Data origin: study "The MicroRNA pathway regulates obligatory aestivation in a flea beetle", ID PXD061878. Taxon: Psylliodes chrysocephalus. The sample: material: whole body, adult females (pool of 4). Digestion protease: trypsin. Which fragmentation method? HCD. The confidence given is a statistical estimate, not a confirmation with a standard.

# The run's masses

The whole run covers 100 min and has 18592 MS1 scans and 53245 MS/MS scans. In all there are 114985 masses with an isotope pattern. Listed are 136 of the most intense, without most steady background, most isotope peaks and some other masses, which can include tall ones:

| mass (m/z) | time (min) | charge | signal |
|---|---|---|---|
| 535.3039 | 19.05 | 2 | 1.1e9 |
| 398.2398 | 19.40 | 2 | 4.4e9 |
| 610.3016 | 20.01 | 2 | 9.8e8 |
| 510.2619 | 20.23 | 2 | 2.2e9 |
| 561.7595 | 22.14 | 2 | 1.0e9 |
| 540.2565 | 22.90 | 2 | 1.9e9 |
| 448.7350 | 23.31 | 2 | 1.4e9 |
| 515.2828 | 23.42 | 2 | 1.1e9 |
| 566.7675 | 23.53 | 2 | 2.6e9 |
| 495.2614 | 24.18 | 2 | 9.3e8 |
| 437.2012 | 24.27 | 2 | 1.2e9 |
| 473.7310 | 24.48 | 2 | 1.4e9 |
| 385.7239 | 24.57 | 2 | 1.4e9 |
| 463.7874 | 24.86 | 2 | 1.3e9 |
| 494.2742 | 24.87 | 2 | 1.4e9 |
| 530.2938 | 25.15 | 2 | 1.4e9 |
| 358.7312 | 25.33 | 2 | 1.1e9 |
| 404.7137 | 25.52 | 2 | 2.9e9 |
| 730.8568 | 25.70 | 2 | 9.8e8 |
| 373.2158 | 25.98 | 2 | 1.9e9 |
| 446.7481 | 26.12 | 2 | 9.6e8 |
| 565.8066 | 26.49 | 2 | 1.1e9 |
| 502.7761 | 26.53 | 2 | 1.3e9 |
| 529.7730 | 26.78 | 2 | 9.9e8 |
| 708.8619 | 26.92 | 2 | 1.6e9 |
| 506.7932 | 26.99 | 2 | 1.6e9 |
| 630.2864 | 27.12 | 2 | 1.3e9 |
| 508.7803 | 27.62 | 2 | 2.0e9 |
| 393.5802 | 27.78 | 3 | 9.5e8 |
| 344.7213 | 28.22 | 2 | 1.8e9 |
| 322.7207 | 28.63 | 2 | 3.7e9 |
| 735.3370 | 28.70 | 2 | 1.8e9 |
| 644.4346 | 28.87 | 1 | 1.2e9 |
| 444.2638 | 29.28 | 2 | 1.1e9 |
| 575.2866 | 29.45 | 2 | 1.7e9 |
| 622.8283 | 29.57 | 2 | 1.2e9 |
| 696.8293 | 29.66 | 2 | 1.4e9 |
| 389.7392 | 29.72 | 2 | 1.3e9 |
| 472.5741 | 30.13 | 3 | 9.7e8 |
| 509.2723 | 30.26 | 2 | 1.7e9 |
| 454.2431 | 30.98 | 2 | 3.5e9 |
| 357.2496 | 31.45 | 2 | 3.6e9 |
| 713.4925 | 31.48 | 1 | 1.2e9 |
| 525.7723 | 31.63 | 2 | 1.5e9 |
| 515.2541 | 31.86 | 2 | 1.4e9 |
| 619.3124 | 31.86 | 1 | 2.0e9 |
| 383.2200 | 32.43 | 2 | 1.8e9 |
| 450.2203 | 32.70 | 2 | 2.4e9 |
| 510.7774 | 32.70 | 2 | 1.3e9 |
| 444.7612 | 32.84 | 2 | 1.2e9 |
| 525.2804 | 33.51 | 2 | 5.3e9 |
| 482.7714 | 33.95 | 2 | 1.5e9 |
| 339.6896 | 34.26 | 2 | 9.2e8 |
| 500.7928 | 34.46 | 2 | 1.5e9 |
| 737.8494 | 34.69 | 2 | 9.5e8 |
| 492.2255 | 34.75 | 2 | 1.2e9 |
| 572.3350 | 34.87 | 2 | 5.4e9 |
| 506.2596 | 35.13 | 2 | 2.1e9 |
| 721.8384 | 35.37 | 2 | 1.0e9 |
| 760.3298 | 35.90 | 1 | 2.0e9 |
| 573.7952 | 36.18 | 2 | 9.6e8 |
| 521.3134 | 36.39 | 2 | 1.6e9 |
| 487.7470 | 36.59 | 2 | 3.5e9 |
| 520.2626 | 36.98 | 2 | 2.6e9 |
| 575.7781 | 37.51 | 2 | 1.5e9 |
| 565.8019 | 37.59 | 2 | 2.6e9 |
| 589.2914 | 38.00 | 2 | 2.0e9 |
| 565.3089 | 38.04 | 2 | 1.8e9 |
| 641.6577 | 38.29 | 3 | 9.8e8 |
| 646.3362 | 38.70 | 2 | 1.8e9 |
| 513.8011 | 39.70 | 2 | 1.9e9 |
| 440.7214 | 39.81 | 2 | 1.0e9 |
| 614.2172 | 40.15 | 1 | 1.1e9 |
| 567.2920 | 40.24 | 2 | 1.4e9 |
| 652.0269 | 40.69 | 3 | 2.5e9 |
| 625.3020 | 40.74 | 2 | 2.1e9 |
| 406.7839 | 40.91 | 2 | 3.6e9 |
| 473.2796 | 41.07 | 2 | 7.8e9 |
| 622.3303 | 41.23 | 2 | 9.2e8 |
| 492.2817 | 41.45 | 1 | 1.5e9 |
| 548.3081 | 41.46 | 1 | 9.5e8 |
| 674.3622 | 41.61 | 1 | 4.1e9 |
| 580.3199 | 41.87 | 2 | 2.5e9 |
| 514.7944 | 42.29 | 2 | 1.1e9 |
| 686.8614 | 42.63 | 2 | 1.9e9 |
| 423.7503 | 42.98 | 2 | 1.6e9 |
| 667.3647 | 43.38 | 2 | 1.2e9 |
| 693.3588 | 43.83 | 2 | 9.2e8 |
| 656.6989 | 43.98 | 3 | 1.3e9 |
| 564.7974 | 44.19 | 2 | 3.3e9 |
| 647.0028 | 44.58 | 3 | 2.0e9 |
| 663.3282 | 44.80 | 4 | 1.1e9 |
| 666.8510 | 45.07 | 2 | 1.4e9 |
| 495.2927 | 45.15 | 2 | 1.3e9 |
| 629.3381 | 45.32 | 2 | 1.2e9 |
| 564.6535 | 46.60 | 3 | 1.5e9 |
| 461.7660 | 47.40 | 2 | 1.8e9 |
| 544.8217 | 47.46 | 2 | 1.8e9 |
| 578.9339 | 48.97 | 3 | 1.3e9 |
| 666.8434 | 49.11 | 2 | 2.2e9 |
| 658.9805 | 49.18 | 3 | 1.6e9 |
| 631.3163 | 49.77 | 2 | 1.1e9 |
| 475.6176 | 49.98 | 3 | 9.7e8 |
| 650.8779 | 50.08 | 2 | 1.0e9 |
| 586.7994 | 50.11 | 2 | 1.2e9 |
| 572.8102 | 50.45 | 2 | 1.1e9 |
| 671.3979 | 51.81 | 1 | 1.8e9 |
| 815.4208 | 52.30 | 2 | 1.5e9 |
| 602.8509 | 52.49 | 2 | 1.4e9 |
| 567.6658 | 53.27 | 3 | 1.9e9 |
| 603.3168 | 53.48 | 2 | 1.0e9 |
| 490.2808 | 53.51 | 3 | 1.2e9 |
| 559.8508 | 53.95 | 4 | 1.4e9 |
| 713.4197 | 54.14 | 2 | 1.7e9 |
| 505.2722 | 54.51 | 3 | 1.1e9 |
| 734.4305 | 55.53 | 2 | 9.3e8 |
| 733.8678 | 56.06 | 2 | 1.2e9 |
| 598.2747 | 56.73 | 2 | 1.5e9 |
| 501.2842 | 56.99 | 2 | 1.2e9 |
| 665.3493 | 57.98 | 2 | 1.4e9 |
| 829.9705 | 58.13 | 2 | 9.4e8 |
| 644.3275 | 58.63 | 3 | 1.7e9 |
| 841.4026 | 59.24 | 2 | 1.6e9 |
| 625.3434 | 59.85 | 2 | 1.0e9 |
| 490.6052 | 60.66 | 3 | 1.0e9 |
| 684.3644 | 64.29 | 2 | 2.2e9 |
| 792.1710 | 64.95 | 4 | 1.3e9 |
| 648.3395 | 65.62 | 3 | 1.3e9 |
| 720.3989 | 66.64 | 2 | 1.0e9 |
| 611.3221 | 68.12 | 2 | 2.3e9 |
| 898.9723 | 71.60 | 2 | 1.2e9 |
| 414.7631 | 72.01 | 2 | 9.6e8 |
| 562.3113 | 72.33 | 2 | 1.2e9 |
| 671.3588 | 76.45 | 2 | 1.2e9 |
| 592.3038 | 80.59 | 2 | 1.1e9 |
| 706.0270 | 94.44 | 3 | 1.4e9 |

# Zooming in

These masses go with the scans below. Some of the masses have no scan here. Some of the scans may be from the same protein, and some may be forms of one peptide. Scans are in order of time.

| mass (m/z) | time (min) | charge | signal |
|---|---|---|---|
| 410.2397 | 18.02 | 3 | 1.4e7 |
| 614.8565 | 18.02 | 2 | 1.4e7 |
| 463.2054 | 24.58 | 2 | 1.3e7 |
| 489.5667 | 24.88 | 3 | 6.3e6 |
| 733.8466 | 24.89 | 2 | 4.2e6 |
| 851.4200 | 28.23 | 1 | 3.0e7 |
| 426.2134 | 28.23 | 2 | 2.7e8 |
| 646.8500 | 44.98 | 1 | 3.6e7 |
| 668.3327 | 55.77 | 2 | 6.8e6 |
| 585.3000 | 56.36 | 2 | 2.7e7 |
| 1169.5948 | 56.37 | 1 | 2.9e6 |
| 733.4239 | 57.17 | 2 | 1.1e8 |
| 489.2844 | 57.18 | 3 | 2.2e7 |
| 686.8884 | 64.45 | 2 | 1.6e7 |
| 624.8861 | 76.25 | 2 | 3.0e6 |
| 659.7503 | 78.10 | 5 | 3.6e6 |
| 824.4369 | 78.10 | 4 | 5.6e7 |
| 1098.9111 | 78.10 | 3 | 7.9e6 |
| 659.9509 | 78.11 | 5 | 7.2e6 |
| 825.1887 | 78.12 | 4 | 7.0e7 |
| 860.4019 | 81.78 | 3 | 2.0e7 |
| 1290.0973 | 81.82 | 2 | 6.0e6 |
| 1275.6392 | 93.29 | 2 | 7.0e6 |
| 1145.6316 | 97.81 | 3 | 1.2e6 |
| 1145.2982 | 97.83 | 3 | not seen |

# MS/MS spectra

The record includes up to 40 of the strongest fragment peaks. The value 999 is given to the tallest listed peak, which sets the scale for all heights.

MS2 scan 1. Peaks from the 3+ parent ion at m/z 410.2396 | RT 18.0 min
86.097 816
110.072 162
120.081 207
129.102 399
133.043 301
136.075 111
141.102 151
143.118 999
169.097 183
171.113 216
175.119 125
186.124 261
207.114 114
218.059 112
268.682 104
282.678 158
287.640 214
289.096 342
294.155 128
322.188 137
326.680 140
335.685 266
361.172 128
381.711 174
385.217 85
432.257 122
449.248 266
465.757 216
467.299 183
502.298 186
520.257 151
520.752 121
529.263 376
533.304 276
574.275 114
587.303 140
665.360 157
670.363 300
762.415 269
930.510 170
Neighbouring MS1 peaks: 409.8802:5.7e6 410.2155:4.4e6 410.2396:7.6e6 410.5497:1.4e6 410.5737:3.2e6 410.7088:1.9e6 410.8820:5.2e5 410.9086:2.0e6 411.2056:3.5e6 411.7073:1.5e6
Ranked matches:
#1 LGKPAPYNQIK | 0.99
Peak labels: 86.097 is Imm-L/I | 129.102 is y1-H2O | 136.075 is Imm-Y | 141.102 is b3-H2O^2+ | 143.118 is a2 | 169.097 is internal PA | 171.113 is b2 | 186.124 is internal GK | 282.678 is b6^2+ | 381.711 is y6^2+ | 465.757 is y8^2+ | 467.299 is b5 | 502.298 is y4 | 665.360 is y5 | 762.415 is y6 | 930.510 is y8

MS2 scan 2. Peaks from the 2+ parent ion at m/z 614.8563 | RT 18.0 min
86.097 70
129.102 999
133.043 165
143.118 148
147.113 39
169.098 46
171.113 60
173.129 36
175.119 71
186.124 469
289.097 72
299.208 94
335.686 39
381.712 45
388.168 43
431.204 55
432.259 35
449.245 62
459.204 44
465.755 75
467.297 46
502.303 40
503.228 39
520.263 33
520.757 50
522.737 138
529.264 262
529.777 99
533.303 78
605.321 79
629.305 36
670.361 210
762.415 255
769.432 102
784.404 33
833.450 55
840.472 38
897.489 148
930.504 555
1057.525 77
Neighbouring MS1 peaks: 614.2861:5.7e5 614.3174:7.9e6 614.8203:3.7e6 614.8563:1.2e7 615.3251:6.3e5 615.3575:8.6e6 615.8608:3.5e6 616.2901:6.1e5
The same neutral mass as scan 1, at another charge and at about the same time. The peaks in common include that scan's b2, b5, y4, y6, y6^2+, y8 and y8^2+.
Ranked matches:
#1 LGKPAPYNQIK | 0.99
Peak labels: 86.097 is Imm-L/I | 129.102 is y1-H2O | 143.118 is a2 | 147.113 is y1 | 171.113 is b2 | 299.208 is b3 | 381.712 is y6^2+ | 465.755 is y8^2+ | 467.297 is b5 | 502.303 is y4 | 503.228 is internal PYNQ | 762.415 is y6 | 833.450 is y7 | 930.504 is y8
Probably mixed in: GLC[Carbamidomethyl]GAVHTSVAR [z=2] - 175.119 is y1 | 388.168 is b4 | 432.259 is y4 | 459.204 is b5 | 533.303 is y5 | 670.361 is y6 | 769.432 is y7 | 840.472 is y8 | 897.489 is y9 | 1057.525 is y10

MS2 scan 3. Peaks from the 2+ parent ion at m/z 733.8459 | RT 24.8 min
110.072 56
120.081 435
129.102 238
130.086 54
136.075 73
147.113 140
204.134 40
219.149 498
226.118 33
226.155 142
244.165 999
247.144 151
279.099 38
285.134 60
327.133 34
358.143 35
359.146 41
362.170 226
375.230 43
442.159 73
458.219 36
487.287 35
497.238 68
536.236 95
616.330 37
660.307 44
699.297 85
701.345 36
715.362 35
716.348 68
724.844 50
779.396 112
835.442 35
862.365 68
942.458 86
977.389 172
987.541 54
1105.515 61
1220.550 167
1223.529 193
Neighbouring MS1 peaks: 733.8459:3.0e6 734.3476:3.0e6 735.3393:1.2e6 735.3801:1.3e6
Ranked matches:
#1 FVDYYYEKDPK | 0.99
Peak labels: 120.081 is Imm-F | 129.102 is y1-H2O | 130.086 is y1-NH3 | 136.075 is Imm-Y | 147.113 is y1 | 219.149 is a2 | 226.155 is y2-H2O | 244.165 is y2 | 247.144 is b2 | 279.099 is internal DY | 327.133 is internal YY | 362.170 is b3 | 442.159 is internal DYY | 487.287 is y4 | 536.236 is internal YEKD | 616.330 is y5 | 660.307 is y10^2+ | 724.844 is precursor-H2O^2+ | 779.396 is y6 | 942.458 is y7 | 1105.515 is y8 | 1220.550 is y9 | 1223.529 is b9

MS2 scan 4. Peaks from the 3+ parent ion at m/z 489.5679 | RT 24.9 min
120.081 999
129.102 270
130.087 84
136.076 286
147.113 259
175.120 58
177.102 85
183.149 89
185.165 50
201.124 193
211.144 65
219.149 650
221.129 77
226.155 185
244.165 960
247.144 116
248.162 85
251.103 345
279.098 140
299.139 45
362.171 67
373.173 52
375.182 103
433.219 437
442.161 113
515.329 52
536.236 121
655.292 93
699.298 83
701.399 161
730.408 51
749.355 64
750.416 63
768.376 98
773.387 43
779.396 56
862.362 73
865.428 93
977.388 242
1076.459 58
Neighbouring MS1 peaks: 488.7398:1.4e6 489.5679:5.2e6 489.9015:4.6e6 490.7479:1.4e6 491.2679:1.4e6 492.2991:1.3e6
The same neutral mass as scan 3, at another charge and at about the same time. Recurring here: that scan's b2, b3, y1, y2 and y6.
Ranked matches:
#1 FVDYYYEKDPK | 0.98
Peak labels: 120.081 is Imm-F | 129.102 is y1-H2O | 130.087 is y1-NH3 | 136.076 is Imm-Y | 147.113 is y1 | 219.149 is a2 | 226.155 is y2-H2O | 244.165 is y2 | 247.144 is b2 | 251.103 is internal DY-CO | 279.098 is internal DY | 362.171 is b3 | 373.173 is internal EKD | 442.161 is internal DYY | 536.236 is internal YEKD | 779.396 is y6

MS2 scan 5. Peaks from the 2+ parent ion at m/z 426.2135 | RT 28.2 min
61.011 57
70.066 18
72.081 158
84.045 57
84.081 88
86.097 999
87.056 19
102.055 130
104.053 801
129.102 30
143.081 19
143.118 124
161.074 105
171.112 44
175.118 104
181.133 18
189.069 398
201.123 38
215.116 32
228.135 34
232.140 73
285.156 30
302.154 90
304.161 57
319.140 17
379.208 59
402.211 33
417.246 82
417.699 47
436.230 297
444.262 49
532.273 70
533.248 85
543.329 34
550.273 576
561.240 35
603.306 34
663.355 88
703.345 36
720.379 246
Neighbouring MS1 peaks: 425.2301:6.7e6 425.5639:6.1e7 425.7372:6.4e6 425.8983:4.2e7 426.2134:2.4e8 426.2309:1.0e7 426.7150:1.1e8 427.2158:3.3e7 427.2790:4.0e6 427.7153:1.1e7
Ranked matches:
#1 MGINGFGR | 0.99
Peak labels: 86.097 is Imm-L/I | 87.056 is Imm-N | 104.053 is Imm-M | 143.118 is internal GI-CO | 161.074 is a2 | 171.112 is internal GI | 175.118 is y1 | 189.069 is b2 | 215.116 is y2-NH3 | 228.135 is internal IN | 232.140 is y2 | 285.156 is internal GIN | 302.154 is b3 | 319.140 is internal NGF | 379.208 is y3 | 417.699 is precursor-NH3^2+ | 436.230 is y4 | 533.248 is y5-NH3 | 550.273 is y5 | 663.355 is y6 | 703.345 is y7-NH3 | 720.379 is y7
Probably mixed in: KLAMVEADLER [z=3] - 304.161 is y2 | 417.246 is y3 | 444.262 is b4 | 532.273 is y4 | 543.329 is b5 | 603.306 is y5

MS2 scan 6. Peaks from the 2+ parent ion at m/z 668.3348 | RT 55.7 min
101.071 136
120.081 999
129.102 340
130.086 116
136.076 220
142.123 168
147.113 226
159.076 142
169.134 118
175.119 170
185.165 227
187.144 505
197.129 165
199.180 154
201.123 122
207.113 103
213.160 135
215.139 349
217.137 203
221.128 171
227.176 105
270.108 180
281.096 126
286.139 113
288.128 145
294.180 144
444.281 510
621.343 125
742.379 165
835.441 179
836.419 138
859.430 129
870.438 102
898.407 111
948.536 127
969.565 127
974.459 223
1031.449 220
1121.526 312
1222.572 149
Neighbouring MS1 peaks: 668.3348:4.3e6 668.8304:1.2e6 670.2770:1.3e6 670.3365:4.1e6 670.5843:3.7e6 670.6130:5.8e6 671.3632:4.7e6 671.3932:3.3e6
Ranked matches:
#1 ITFDDNWPSIK | 0.99
Peak labels: 120.081 is Imm-F | 129.102 is y1-H2O | 130.086 is y1-NH3 | 147.113 is y1 | 187.144 is a2 | 197.129 is b2-H2O | 201.123 is internal SI | 215.139 is b2 | 444.281 is y4 | 859.430 is y7 | 974.459 is y8 | 1121.526 is y9 | 1222.572 is y10

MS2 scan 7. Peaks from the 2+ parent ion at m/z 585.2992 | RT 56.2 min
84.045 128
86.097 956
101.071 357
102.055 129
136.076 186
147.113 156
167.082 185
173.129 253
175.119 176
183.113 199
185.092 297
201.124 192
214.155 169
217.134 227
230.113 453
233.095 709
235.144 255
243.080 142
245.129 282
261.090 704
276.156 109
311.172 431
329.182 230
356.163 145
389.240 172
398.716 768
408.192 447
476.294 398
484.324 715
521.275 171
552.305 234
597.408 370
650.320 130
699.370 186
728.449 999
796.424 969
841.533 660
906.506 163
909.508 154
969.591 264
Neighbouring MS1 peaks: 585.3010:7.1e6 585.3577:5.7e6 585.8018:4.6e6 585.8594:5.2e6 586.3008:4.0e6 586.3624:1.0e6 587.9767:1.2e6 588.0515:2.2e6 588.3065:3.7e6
Ranked matches:
#1 EMLPFYIEK | 0.99
Peak labels: 84.045 is Imm-E-H2O | 86.097 is Imm-L/I | 102.055 is a1 | 136.076 is Imm-Y | 147.113 is y1 | 217.134 is internal PF-CO | 233.095 is a2 | 243.080 is b2-H2O | 245.129 is internal PF | 261.090 is b2 | 276.156 is y2 | 356.163 is b3-H2O | 389.240 is y3 | 398.716 is y6^2+ | 408.192 is internal PFY | 521.275 is internal LPFY | 552.305 is y4 | 650.320 is internal PFYIE | 699.370 is y5 | 796.424 is y6 | 909.508 is y7
Probably mixed in: VTQIMLPLVR [z=2] - 175.119 is y1 | 201.124 is b2 | 329.182 is b3 | 484.324 is y4 | 597.408 is y5 | 728.449 is y6 | 841.533 is y7 | 969.591 is y8

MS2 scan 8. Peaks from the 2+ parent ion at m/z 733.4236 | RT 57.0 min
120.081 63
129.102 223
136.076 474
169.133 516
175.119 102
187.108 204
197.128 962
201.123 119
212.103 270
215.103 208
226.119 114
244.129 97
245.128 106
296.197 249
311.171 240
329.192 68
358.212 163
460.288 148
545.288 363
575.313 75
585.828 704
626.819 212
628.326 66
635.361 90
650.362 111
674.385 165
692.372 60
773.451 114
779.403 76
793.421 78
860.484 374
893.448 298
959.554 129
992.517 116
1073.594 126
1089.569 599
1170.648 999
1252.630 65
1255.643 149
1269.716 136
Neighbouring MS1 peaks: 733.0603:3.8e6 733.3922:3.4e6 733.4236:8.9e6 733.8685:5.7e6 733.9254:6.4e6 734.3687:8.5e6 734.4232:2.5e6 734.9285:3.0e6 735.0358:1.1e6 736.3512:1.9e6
Ranked matches:
#1 VPVPNVSVVDLTAR | 0.99
Peak labels: 169.133 is a2 | 175.119 is y1 | 187.108 is internal VS | 197.128 is b2 | 212.103 is internal PN | 215.103 is internal VD | 296.197 is b3 | 311.171 is internal VPN | 329.192 is y3-H2O | 460.288 is y4 | 575.313 is y5 | 585.828 is y11^2+ | 635.361 is y12^2+ | 674.385 is y6 | 773.451 is y7 | 860.484 is y8 | 959.554 is y9 | 1073.594 is y10 | 1170.648 is y11 | 1269.716 is y12

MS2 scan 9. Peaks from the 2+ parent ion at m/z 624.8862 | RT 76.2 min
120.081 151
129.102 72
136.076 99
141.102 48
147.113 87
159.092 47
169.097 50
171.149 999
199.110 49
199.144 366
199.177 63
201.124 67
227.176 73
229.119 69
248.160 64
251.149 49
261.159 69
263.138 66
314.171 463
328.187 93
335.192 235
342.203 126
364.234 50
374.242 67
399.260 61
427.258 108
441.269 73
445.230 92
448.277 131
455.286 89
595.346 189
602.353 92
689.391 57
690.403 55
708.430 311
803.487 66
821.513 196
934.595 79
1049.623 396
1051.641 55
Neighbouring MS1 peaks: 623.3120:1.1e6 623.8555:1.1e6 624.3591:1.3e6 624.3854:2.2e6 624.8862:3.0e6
Ranked matches:
#1 VVDLILFISTK picked at isotope +1 | 0.99
Peak labels: 120.081 is Imm-F | 129.102 is y1-H2O | 147.113 is y1 | 171.149 is a2 | 199.144 is b2 | 201.124 is internal IS | 227.176 is internal LI | 229.119 is internal DL | 248.160 is y2 | 261.159 is internal LF | 314.171 is b3 | 328.187 is internal VDL | 335.192 is y3 | 342.203 is internal DLI | 374.242 is internal ILF | 399.260 is a4 | 427.258 is b4 | 441.269 is internal VDLI | 448.277 is y4 | 455.286 is internal DLIL | 595.346 is y5 | 708.430 is y6 | 821.513 is y7 | 934.595 is y8 | 1049.623 is y9

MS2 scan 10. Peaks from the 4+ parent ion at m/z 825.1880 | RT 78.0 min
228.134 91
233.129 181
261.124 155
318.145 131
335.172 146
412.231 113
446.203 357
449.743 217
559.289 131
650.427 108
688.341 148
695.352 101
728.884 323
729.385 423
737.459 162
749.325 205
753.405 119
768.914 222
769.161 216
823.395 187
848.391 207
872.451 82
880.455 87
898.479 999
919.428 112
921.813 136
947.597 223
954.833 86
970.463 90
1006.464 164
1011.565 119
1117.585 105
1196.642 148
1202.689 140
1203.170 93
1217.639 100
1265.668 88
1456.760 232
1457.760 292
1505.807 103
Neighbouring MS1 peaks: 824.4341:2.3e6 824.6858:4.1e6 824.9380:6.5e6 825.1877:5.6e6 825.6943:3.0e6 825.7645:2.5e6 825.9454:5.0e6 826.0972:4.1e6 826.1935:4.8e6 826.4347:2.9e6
Ranked matches:
#1 ITFDDNWPSIKPTLPIPYGQLPIFEHAGK picked at isotope +3 | 0.60
#2 another sequence or form | 0.40
Peak labels: 318.145 is internal PYG | 412.231 is y4 | 446.203 is internal PYGQ | 449.743 is y8^2+ | 559.289 is internal PYGQL | 688.341 is y6 | 695.352 is internal PIFEHA | 728.884 is y13^2+ | 729.385 is y13^2+ iso1 | 898.479 is y8 | 1011.565 is y9 | 1196.642 is y11 | 1456.760 is y13 | 1457.760 is y13 iso1

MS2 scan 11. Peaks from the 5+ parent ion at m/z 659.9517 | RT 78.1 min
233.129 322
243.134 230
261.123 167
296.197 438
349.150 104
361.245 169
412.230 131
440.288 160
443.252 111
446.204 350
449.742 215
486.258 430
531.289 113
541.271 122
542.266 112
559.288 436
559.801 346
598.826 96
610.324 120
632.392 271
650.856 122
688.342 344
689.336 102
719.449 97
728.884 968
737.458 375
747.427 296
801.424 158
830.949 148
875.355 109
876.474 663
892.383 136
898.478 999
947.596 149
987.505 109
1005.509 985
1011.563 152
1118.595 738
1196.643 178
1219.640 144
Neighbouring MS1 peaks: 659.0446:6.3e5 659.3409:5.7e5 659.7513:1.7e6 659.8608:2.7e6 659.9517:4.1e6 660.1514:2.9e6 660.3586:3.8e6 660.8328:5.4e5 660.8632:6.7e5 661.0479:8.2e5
Ranked matches:
#1 ITFDDNWPSIKPTLPIPYGQLPIFEHAGK picked at isotope +1 | 0.90
Peak labels: 349.150 is internal YGQ | 412.230 is y4 | 440.288 is internal IKPT | 446.204 is internal PYGQ | 449.742 is y8^2+ | 486.258 is y13^3+ | 541.271 is y5 | 559.288 is internal PYGQL | 598.826 is y11^2+ | 688.342 is y6 | 728.884 is y13^2+ | 801.424 is y7 | 875.355 is b7-NH3 | 892.383 is b7 | 898.478 is y8 | 1011.563 is y9 | 1196.643 is y11

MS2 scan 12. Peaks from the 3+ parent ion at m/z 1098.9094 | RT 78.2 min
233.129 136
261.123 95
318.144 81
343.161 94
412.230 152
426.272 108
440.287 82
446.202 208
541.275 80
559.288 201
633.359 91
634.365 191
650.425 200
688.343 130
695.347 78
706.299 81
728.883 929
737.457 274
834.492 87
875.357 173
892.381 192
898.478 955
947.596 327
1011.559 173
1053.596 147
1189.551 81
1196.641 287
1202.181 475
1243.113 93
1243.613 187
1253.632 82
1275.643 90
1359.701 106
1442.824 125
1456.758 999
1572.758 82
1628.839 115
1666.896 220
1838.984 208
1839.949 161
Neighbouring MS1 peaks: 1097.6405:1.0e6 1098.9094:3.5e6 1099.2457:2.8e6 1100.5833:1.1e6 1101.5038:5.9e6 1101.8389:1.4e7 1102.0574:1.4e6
Ranked matches:
#1 ITFDDNWPSIKPTLPIPYGQLPIFEHAGK | 0.90
Peak labels: 233.129 is internal PY-CO | 261.123 is internal PY | 318.144 is internal PYG | 412.230 is y4 | 426.272 is internal PSIK | 440.287 is internal IKPT | 446.202 is internal PYGQ | 541.275 is y5 | 559.288 is internal PYGQL | 688.343 is y6 | 695.347 is internal PIFEHA | 706.299 is b6 | 728.883 is y13^2+ | 875.357 is b7-NH3 | 892.381 is b7 | 898.478 is y8 | 1011.559 is y9 | 1053.596 is y19^2+ | 1189.551 is b10 | 1196.641 is y11 | 1202.181 is y22^2+ | 1359.701 is y12 | 1456.758 is y13 | 1628.839 is b14 | 1666.896 is y15 | 1838.984 is b16

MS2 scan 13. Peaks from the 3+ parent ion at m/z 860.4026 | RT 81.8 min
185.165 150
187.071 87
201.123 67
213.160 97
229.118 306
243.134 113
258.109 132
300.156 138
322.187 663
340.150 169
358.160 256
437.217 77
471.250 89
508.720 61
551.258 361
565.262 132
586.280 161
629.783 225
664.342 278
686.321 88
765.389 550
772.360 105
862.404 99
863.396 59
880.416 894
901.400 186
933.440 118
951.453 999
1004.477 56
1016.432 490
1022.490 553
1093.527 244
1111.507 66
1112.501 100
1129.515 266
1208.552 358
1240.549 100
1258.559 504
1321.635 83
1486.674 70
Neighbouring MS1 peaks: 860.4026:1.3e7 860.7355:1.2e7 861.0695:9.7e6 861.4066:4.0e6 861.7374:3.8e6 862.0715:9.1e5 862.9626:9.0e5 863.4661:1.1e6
Ranked matches:
#1 LVGSNDWEDLEIDAAADTINDFR | 0.99
Peak labels: 185.165 is a2 | 187.071 is internal DA | 201.123 is internal DL-CO | 213.160 is b2 | 229.118 is internal DL | 243.134 is internal LE | 258.109 is internal DAA | 300.156 is internal IDA | 322.187 is y2 | 340.150 is internal EDL-H2O | 358.160 is internal EDL | 437.217 is y3 | 551.258 is y4 | 586.280 is b6 | 664.342 is y5 | 765.389 is y6 | 772.360 is b7 | 862.404 is y7-H2O | 863.396 is y7-NH3 | 880.416 is y7 | 901.400 is b8 | 933.440 is y8-H2O | 951.453 is y8 | 1004.477 is y9-H2O | 1016.432 is b9 | 1022.490 is y9 | 1093.527 is y10 | 1111.507 is b10-H2O | 1129.515 is b10 | 1208.552 is y11 | 1240.549 is b11-H2O | 1258.559 is b11 | 1321.635 is y12 | 1486.674 is b13

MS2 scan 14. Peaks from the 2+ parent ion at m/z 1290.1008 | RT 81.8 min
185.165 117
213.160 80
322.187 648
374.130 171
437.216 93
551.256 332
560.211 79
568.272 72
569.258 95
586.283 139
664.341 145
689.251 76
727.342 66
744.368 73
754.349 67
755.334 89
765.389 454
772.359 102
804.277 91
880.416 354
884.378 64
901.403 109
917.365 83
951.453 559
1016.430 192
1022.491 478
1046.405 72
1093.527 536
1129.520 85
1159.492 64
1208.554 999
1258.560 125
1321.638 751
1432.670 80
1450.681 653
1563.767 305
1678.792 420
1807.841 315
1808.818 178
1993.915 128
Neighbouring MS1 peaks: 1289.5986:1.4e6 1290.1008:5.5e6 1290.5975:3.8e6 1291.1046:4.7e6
Same neutral mass as scan 13, at another charge and at about the same time. The peaks in common include that scan's y5, y6, y7, y8, y9, y10, y11 and y12.
Ranked matches:
#1 LVGSNDWEDLEIDAAADTINDFR | 0.99
Peak labels: 185.165 is a2 | 213.160 is b2 | 322.187 is y2 | 374.130 is internal GSND | 437.216 is y3 | 551.256 is y4 | 568.272 is b6-H2O | 569.258 is b6-NH3 | 586.283 is b6 | 664.341 is y5 | 744.368 is a7 | 754.349 is b7-H2O | 755.334 is b7-NH3 | 765.389 is y6 | 772.359 is b7 | 880.416 is y7 | 884.378 is b8-NH3 | 901.403 is b8 | 951.453 is y8 | 1016.430 is b9 | 1022.491 is y9 | 1093.527 is y10 | 1129.520 is b10 | 1208.554 is y11 | 1258.560 is b11 | 1321.638 is y12 | 1432.670 is y13-H2O | 1450.681 is y13 | 1563.767 is y14 | 1678.792 is y15 | 1807.841 is y16 | 1993.915 is y17

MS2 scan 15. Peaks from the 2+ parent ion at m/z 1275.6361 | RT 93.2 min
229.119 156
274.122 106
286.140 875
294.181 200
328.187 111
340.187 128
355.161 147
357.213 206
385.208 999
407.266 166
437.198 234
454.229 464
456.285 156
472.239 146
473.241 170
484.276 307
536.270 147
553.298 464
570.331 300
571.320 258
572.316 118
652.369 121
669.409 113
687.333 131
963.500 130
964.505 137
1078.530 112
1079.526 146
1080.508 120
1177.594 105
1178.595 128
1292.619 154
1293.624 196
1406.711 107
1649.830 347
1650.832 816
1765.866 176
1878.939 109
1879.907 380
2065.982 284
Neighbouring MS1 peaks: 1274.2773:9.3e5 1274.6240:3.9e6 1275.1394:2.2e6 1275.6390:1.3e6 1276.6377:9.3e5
Ranked matches:
#1 GVEVVSVN[Deamidated]DPFLDVDYMVYLFK picked at isotope +1 | 0.90
Peak labels: 229.119 is internal VE | 286.140 is b3 | 294.181 is y2 | 328.187 is internal VEV | 357.213 is a4 | 385.208 is b4 | 407.266 is y3 | 456.285 is a5 | 473.241 is internal DPFL | 484.276 is b5 | 553.298 is b6-H2O | 570.331 is y4 | 652.369 is b7-H2O | 687.333 is internal PFLDVD | 963.500 is y7 | 964.505 is y7 iso1 | 1078.530 is y8 | 1079.526 is y8 iso1 | 1177.594 is y9 | 1178.595 is y9 iso1 | 1292.619 is y10 | 1293.624 is y10 iso1 | 1649.830 is y13 | 1650.832 is y13 iso1 | 2065.982 is y17

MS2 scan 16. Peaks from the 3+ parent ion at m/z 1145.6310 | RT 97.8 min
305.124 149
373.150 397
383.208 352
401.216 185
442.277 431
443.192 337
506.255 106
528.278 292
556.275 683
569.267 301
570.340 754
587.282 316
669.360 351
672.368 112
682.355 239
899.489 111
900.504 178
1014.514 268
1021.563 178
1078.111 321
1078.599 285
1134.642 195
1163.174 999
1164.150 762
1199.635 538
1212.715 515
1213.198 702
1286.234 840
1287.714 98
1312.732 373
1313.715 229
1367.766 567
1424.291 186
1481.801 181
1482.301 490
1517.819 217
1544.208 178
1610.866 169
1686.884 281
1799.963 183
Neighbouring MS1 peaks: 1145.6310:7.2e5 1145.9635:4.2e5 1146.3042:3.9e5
Ranked matches:
#1 LTWADLYFVGLLEILNFILGKDLTDGAPGLR picked at isotope +1 | 0.99
Peak labels: 373.150 is internal WAD | 383.208 is b3-H2O | 401.216 is b3 | 442.277 is y4 | 569.267 is b5-H2O | 570.340 is y6 | 587.282 is b5 | 682.355 is b6-H2O | 899.489 is y9 | 900.504 is y17^2+ | 1014.514 is y10 | 1021.563 is y19^2+ | 1078.111 is y20^2+ | 1134.642 is y21^2+ | 1163.174 is y22^2+ | 1199.635 is y12 | 1212.715 is y23^2+ | 1286.234 is y24^2+ | 1312.732 is y13 | 1367.766 is y25^2+ | 1424.291 is y26^2+ | 1481.801 is y27^2+ | 1482.301 is y27^2+ iso1 | 1686.884 is y16

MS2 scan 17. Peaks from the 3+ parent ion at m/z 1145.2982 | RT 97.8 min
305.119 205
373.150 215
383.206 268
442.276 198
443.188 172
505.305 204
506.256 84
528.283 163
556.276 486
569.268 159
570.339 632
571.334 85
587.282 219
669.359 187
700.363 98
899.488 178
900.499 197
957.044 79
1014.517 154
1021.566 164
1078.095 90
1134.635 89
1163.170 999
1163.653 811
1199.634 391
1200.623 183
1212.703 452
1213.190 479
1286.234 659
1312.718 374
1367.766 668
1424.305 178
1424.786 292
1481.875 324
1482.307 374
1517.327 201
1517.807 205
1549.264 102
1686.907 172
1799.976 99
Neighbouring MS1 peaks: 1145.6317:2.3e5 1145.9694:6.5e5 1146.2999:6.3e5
Ranked matches:
#1 LTWADLYFVGLLEILNFILGKDLTDGAPGLR | 0.99
Peak labels: 373.150 is internal WAD | 383.206 is b3-H2O | 442.276 is y4 | 569.268 is b5-H2O | 570.339 is y6 | 587.282 is b5 | 700.363 is b6 | 899.488 is y9 | 900.499 is y17^2+ | 957.044 is y18^2+ | 1014.517 is y10 | 1021.566 is y19^2+ | 1078.095 is y20^2+ | 1134.635 is y21^2+ | 1163.170 is y22^2+ | 1199.634 is y12 | 1212.703 is y23^2+ | 1286.234 is y24^2+ | 1312.718 is y13 | 1367.766 is y25^2+ | 1424.305 is y26^2+ | 1517.327 is y28^2+ | 1686.907 is y16 | 1799.976 is y17

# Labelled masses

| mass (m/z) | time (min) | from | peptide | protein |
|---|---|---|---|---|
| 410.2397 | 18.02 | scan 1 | LGKPAPYNQIK | a variant or close relative of Glyceraldehyde-3-phosphate dehydrogenase (A0A9P0CV10) |
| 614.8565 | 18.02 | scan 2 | LGKPAPYNQIK | a variant or close relative of Glyceraldehyde-3-phosphate dehydrogenase (A0A9P0CV10) |
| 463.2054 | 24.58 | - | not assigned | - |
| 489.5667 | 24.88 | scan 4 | FVDYYYEKDPK | glutathione transferase (A0A9P0G7A7) |
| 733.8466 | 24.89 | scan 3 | FVDYYYEKDPK | glutathione transferase (A0A9P0G7A7) |
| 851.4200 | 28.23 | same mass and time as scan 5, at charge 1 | MGINGFGR | Glyceraldehyde-3-phosphate dehydrogenase (A0A9P0CV10) |
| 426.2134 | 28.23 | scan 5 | MGINGFGR | Glyceraldehyde-3-phosphate dehydrogenase (A0A9P0CV10) |
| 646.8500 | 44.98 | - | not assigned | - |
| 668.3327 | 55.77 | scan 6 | ITFDDNWPSIK | glutathione transferase (A0A9P0G7A7) |
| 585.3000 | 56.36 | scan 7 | EMLPFYIEK | glutathione transferase (A0A9P0G7A7) |
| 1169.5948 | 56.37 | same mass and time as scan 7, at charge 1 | EMLPFYIEK | glutathione transferase (A0A9P0G7A7) |
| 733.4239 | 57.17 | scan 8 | VPVPNVSVVDLTAR | a variant or close relative of Glyceraldehyde-3-phosphate dehydrogenase (A0A9P0CV10) |
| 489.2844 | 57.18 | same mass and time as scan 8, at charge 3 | VPVPNVSVVDLTAR | a variant or close relative of Glyceraldehyde-3-phosphate dehydrogenase (A0A9P0CV10) |
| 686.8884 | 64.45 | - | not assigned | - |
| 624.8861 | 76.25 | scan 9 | VVDLILFISTK picked at isotope +1 | a variant or close relative of Glyceraldehyde-3-phosphate dehydrogenase (A0A9P0CV10) |
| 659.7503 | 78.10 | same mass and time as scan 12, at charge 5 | ITFDDNWPSIKPTLPIPYGQLPIFEHAGK | glutathione transferase (A0A9P0G7A7) |
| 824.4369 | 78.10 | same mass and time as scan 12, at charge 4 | ITFDDNWPSIKPTLPIPYGQLPIFEHAGK | glutathione transferase (A0A9P0G7A7) |
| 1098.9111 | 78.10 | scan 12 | ITFDDNWPSIKPTLPIPYGQLPIFEHAGK | glutathione transferase (A0A9P0G7A7) |
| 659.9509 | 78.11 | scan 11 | ITFDDNWPSIKPTLPIPYGQLPIFEHAGK picked at isotope +1 | glutathione transferase (A0A9P0G7A7) |
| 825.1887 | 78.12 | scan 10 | ITFDDNWPSIKPTLPIPYGQLPIFEHAGK picked at isotope +3 (uncertain) | glutathione transferase (A0A9P0G7A7), if the peptide is right |
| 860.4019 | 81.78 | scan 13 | LVGSNDWEDLEIDAAADTINDFR | glutathione transferase (A0A9P0G7A7) |
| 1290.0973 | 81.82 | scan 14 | LVGSNDWEDLEIDAAADTINDFR | glutathione transferase (A0A9P0G7A7) |
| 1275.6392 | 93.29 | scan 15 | GVEVVSVN[Deamidated]DPFLDVDYMVYLFK picked at isotope +1 | Glyceraldehyde-3-phosphate dehydrogenase (A0A9P0CV10) |
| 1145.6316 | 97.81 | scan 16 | LTWADLYFVGLLEILNFILGKDLTDGAPGLR picked at isotope +1 | glutathione transferase (A0A9P0G7A7) |
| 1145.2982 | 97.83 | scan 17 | LTWADLYFVGLLEILNFILGKDLTDGAPGLR | glutathione transferase (A0A9P0G7A7) |

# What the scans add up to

- Scans 1, 2, 5, 8, 9 and 15: 5 peptides of Glyceraldehyde-3-phosphate dehydrogenase (PSYICH_LOCUS6819, A0A9P0CV10) or of its close relatives.
- Scans 3, 4, 6, 7, 11, 12, 13, 14, 16 and 17: 6 peptides of glutathione transferase (PSYICH_LOCUS2008, A0A9P0G7A7). These scans cover residues 35-63, 81-103, 106-116, 128-136 and 153-183 of its 207 residues. Scan 10 may belong here too.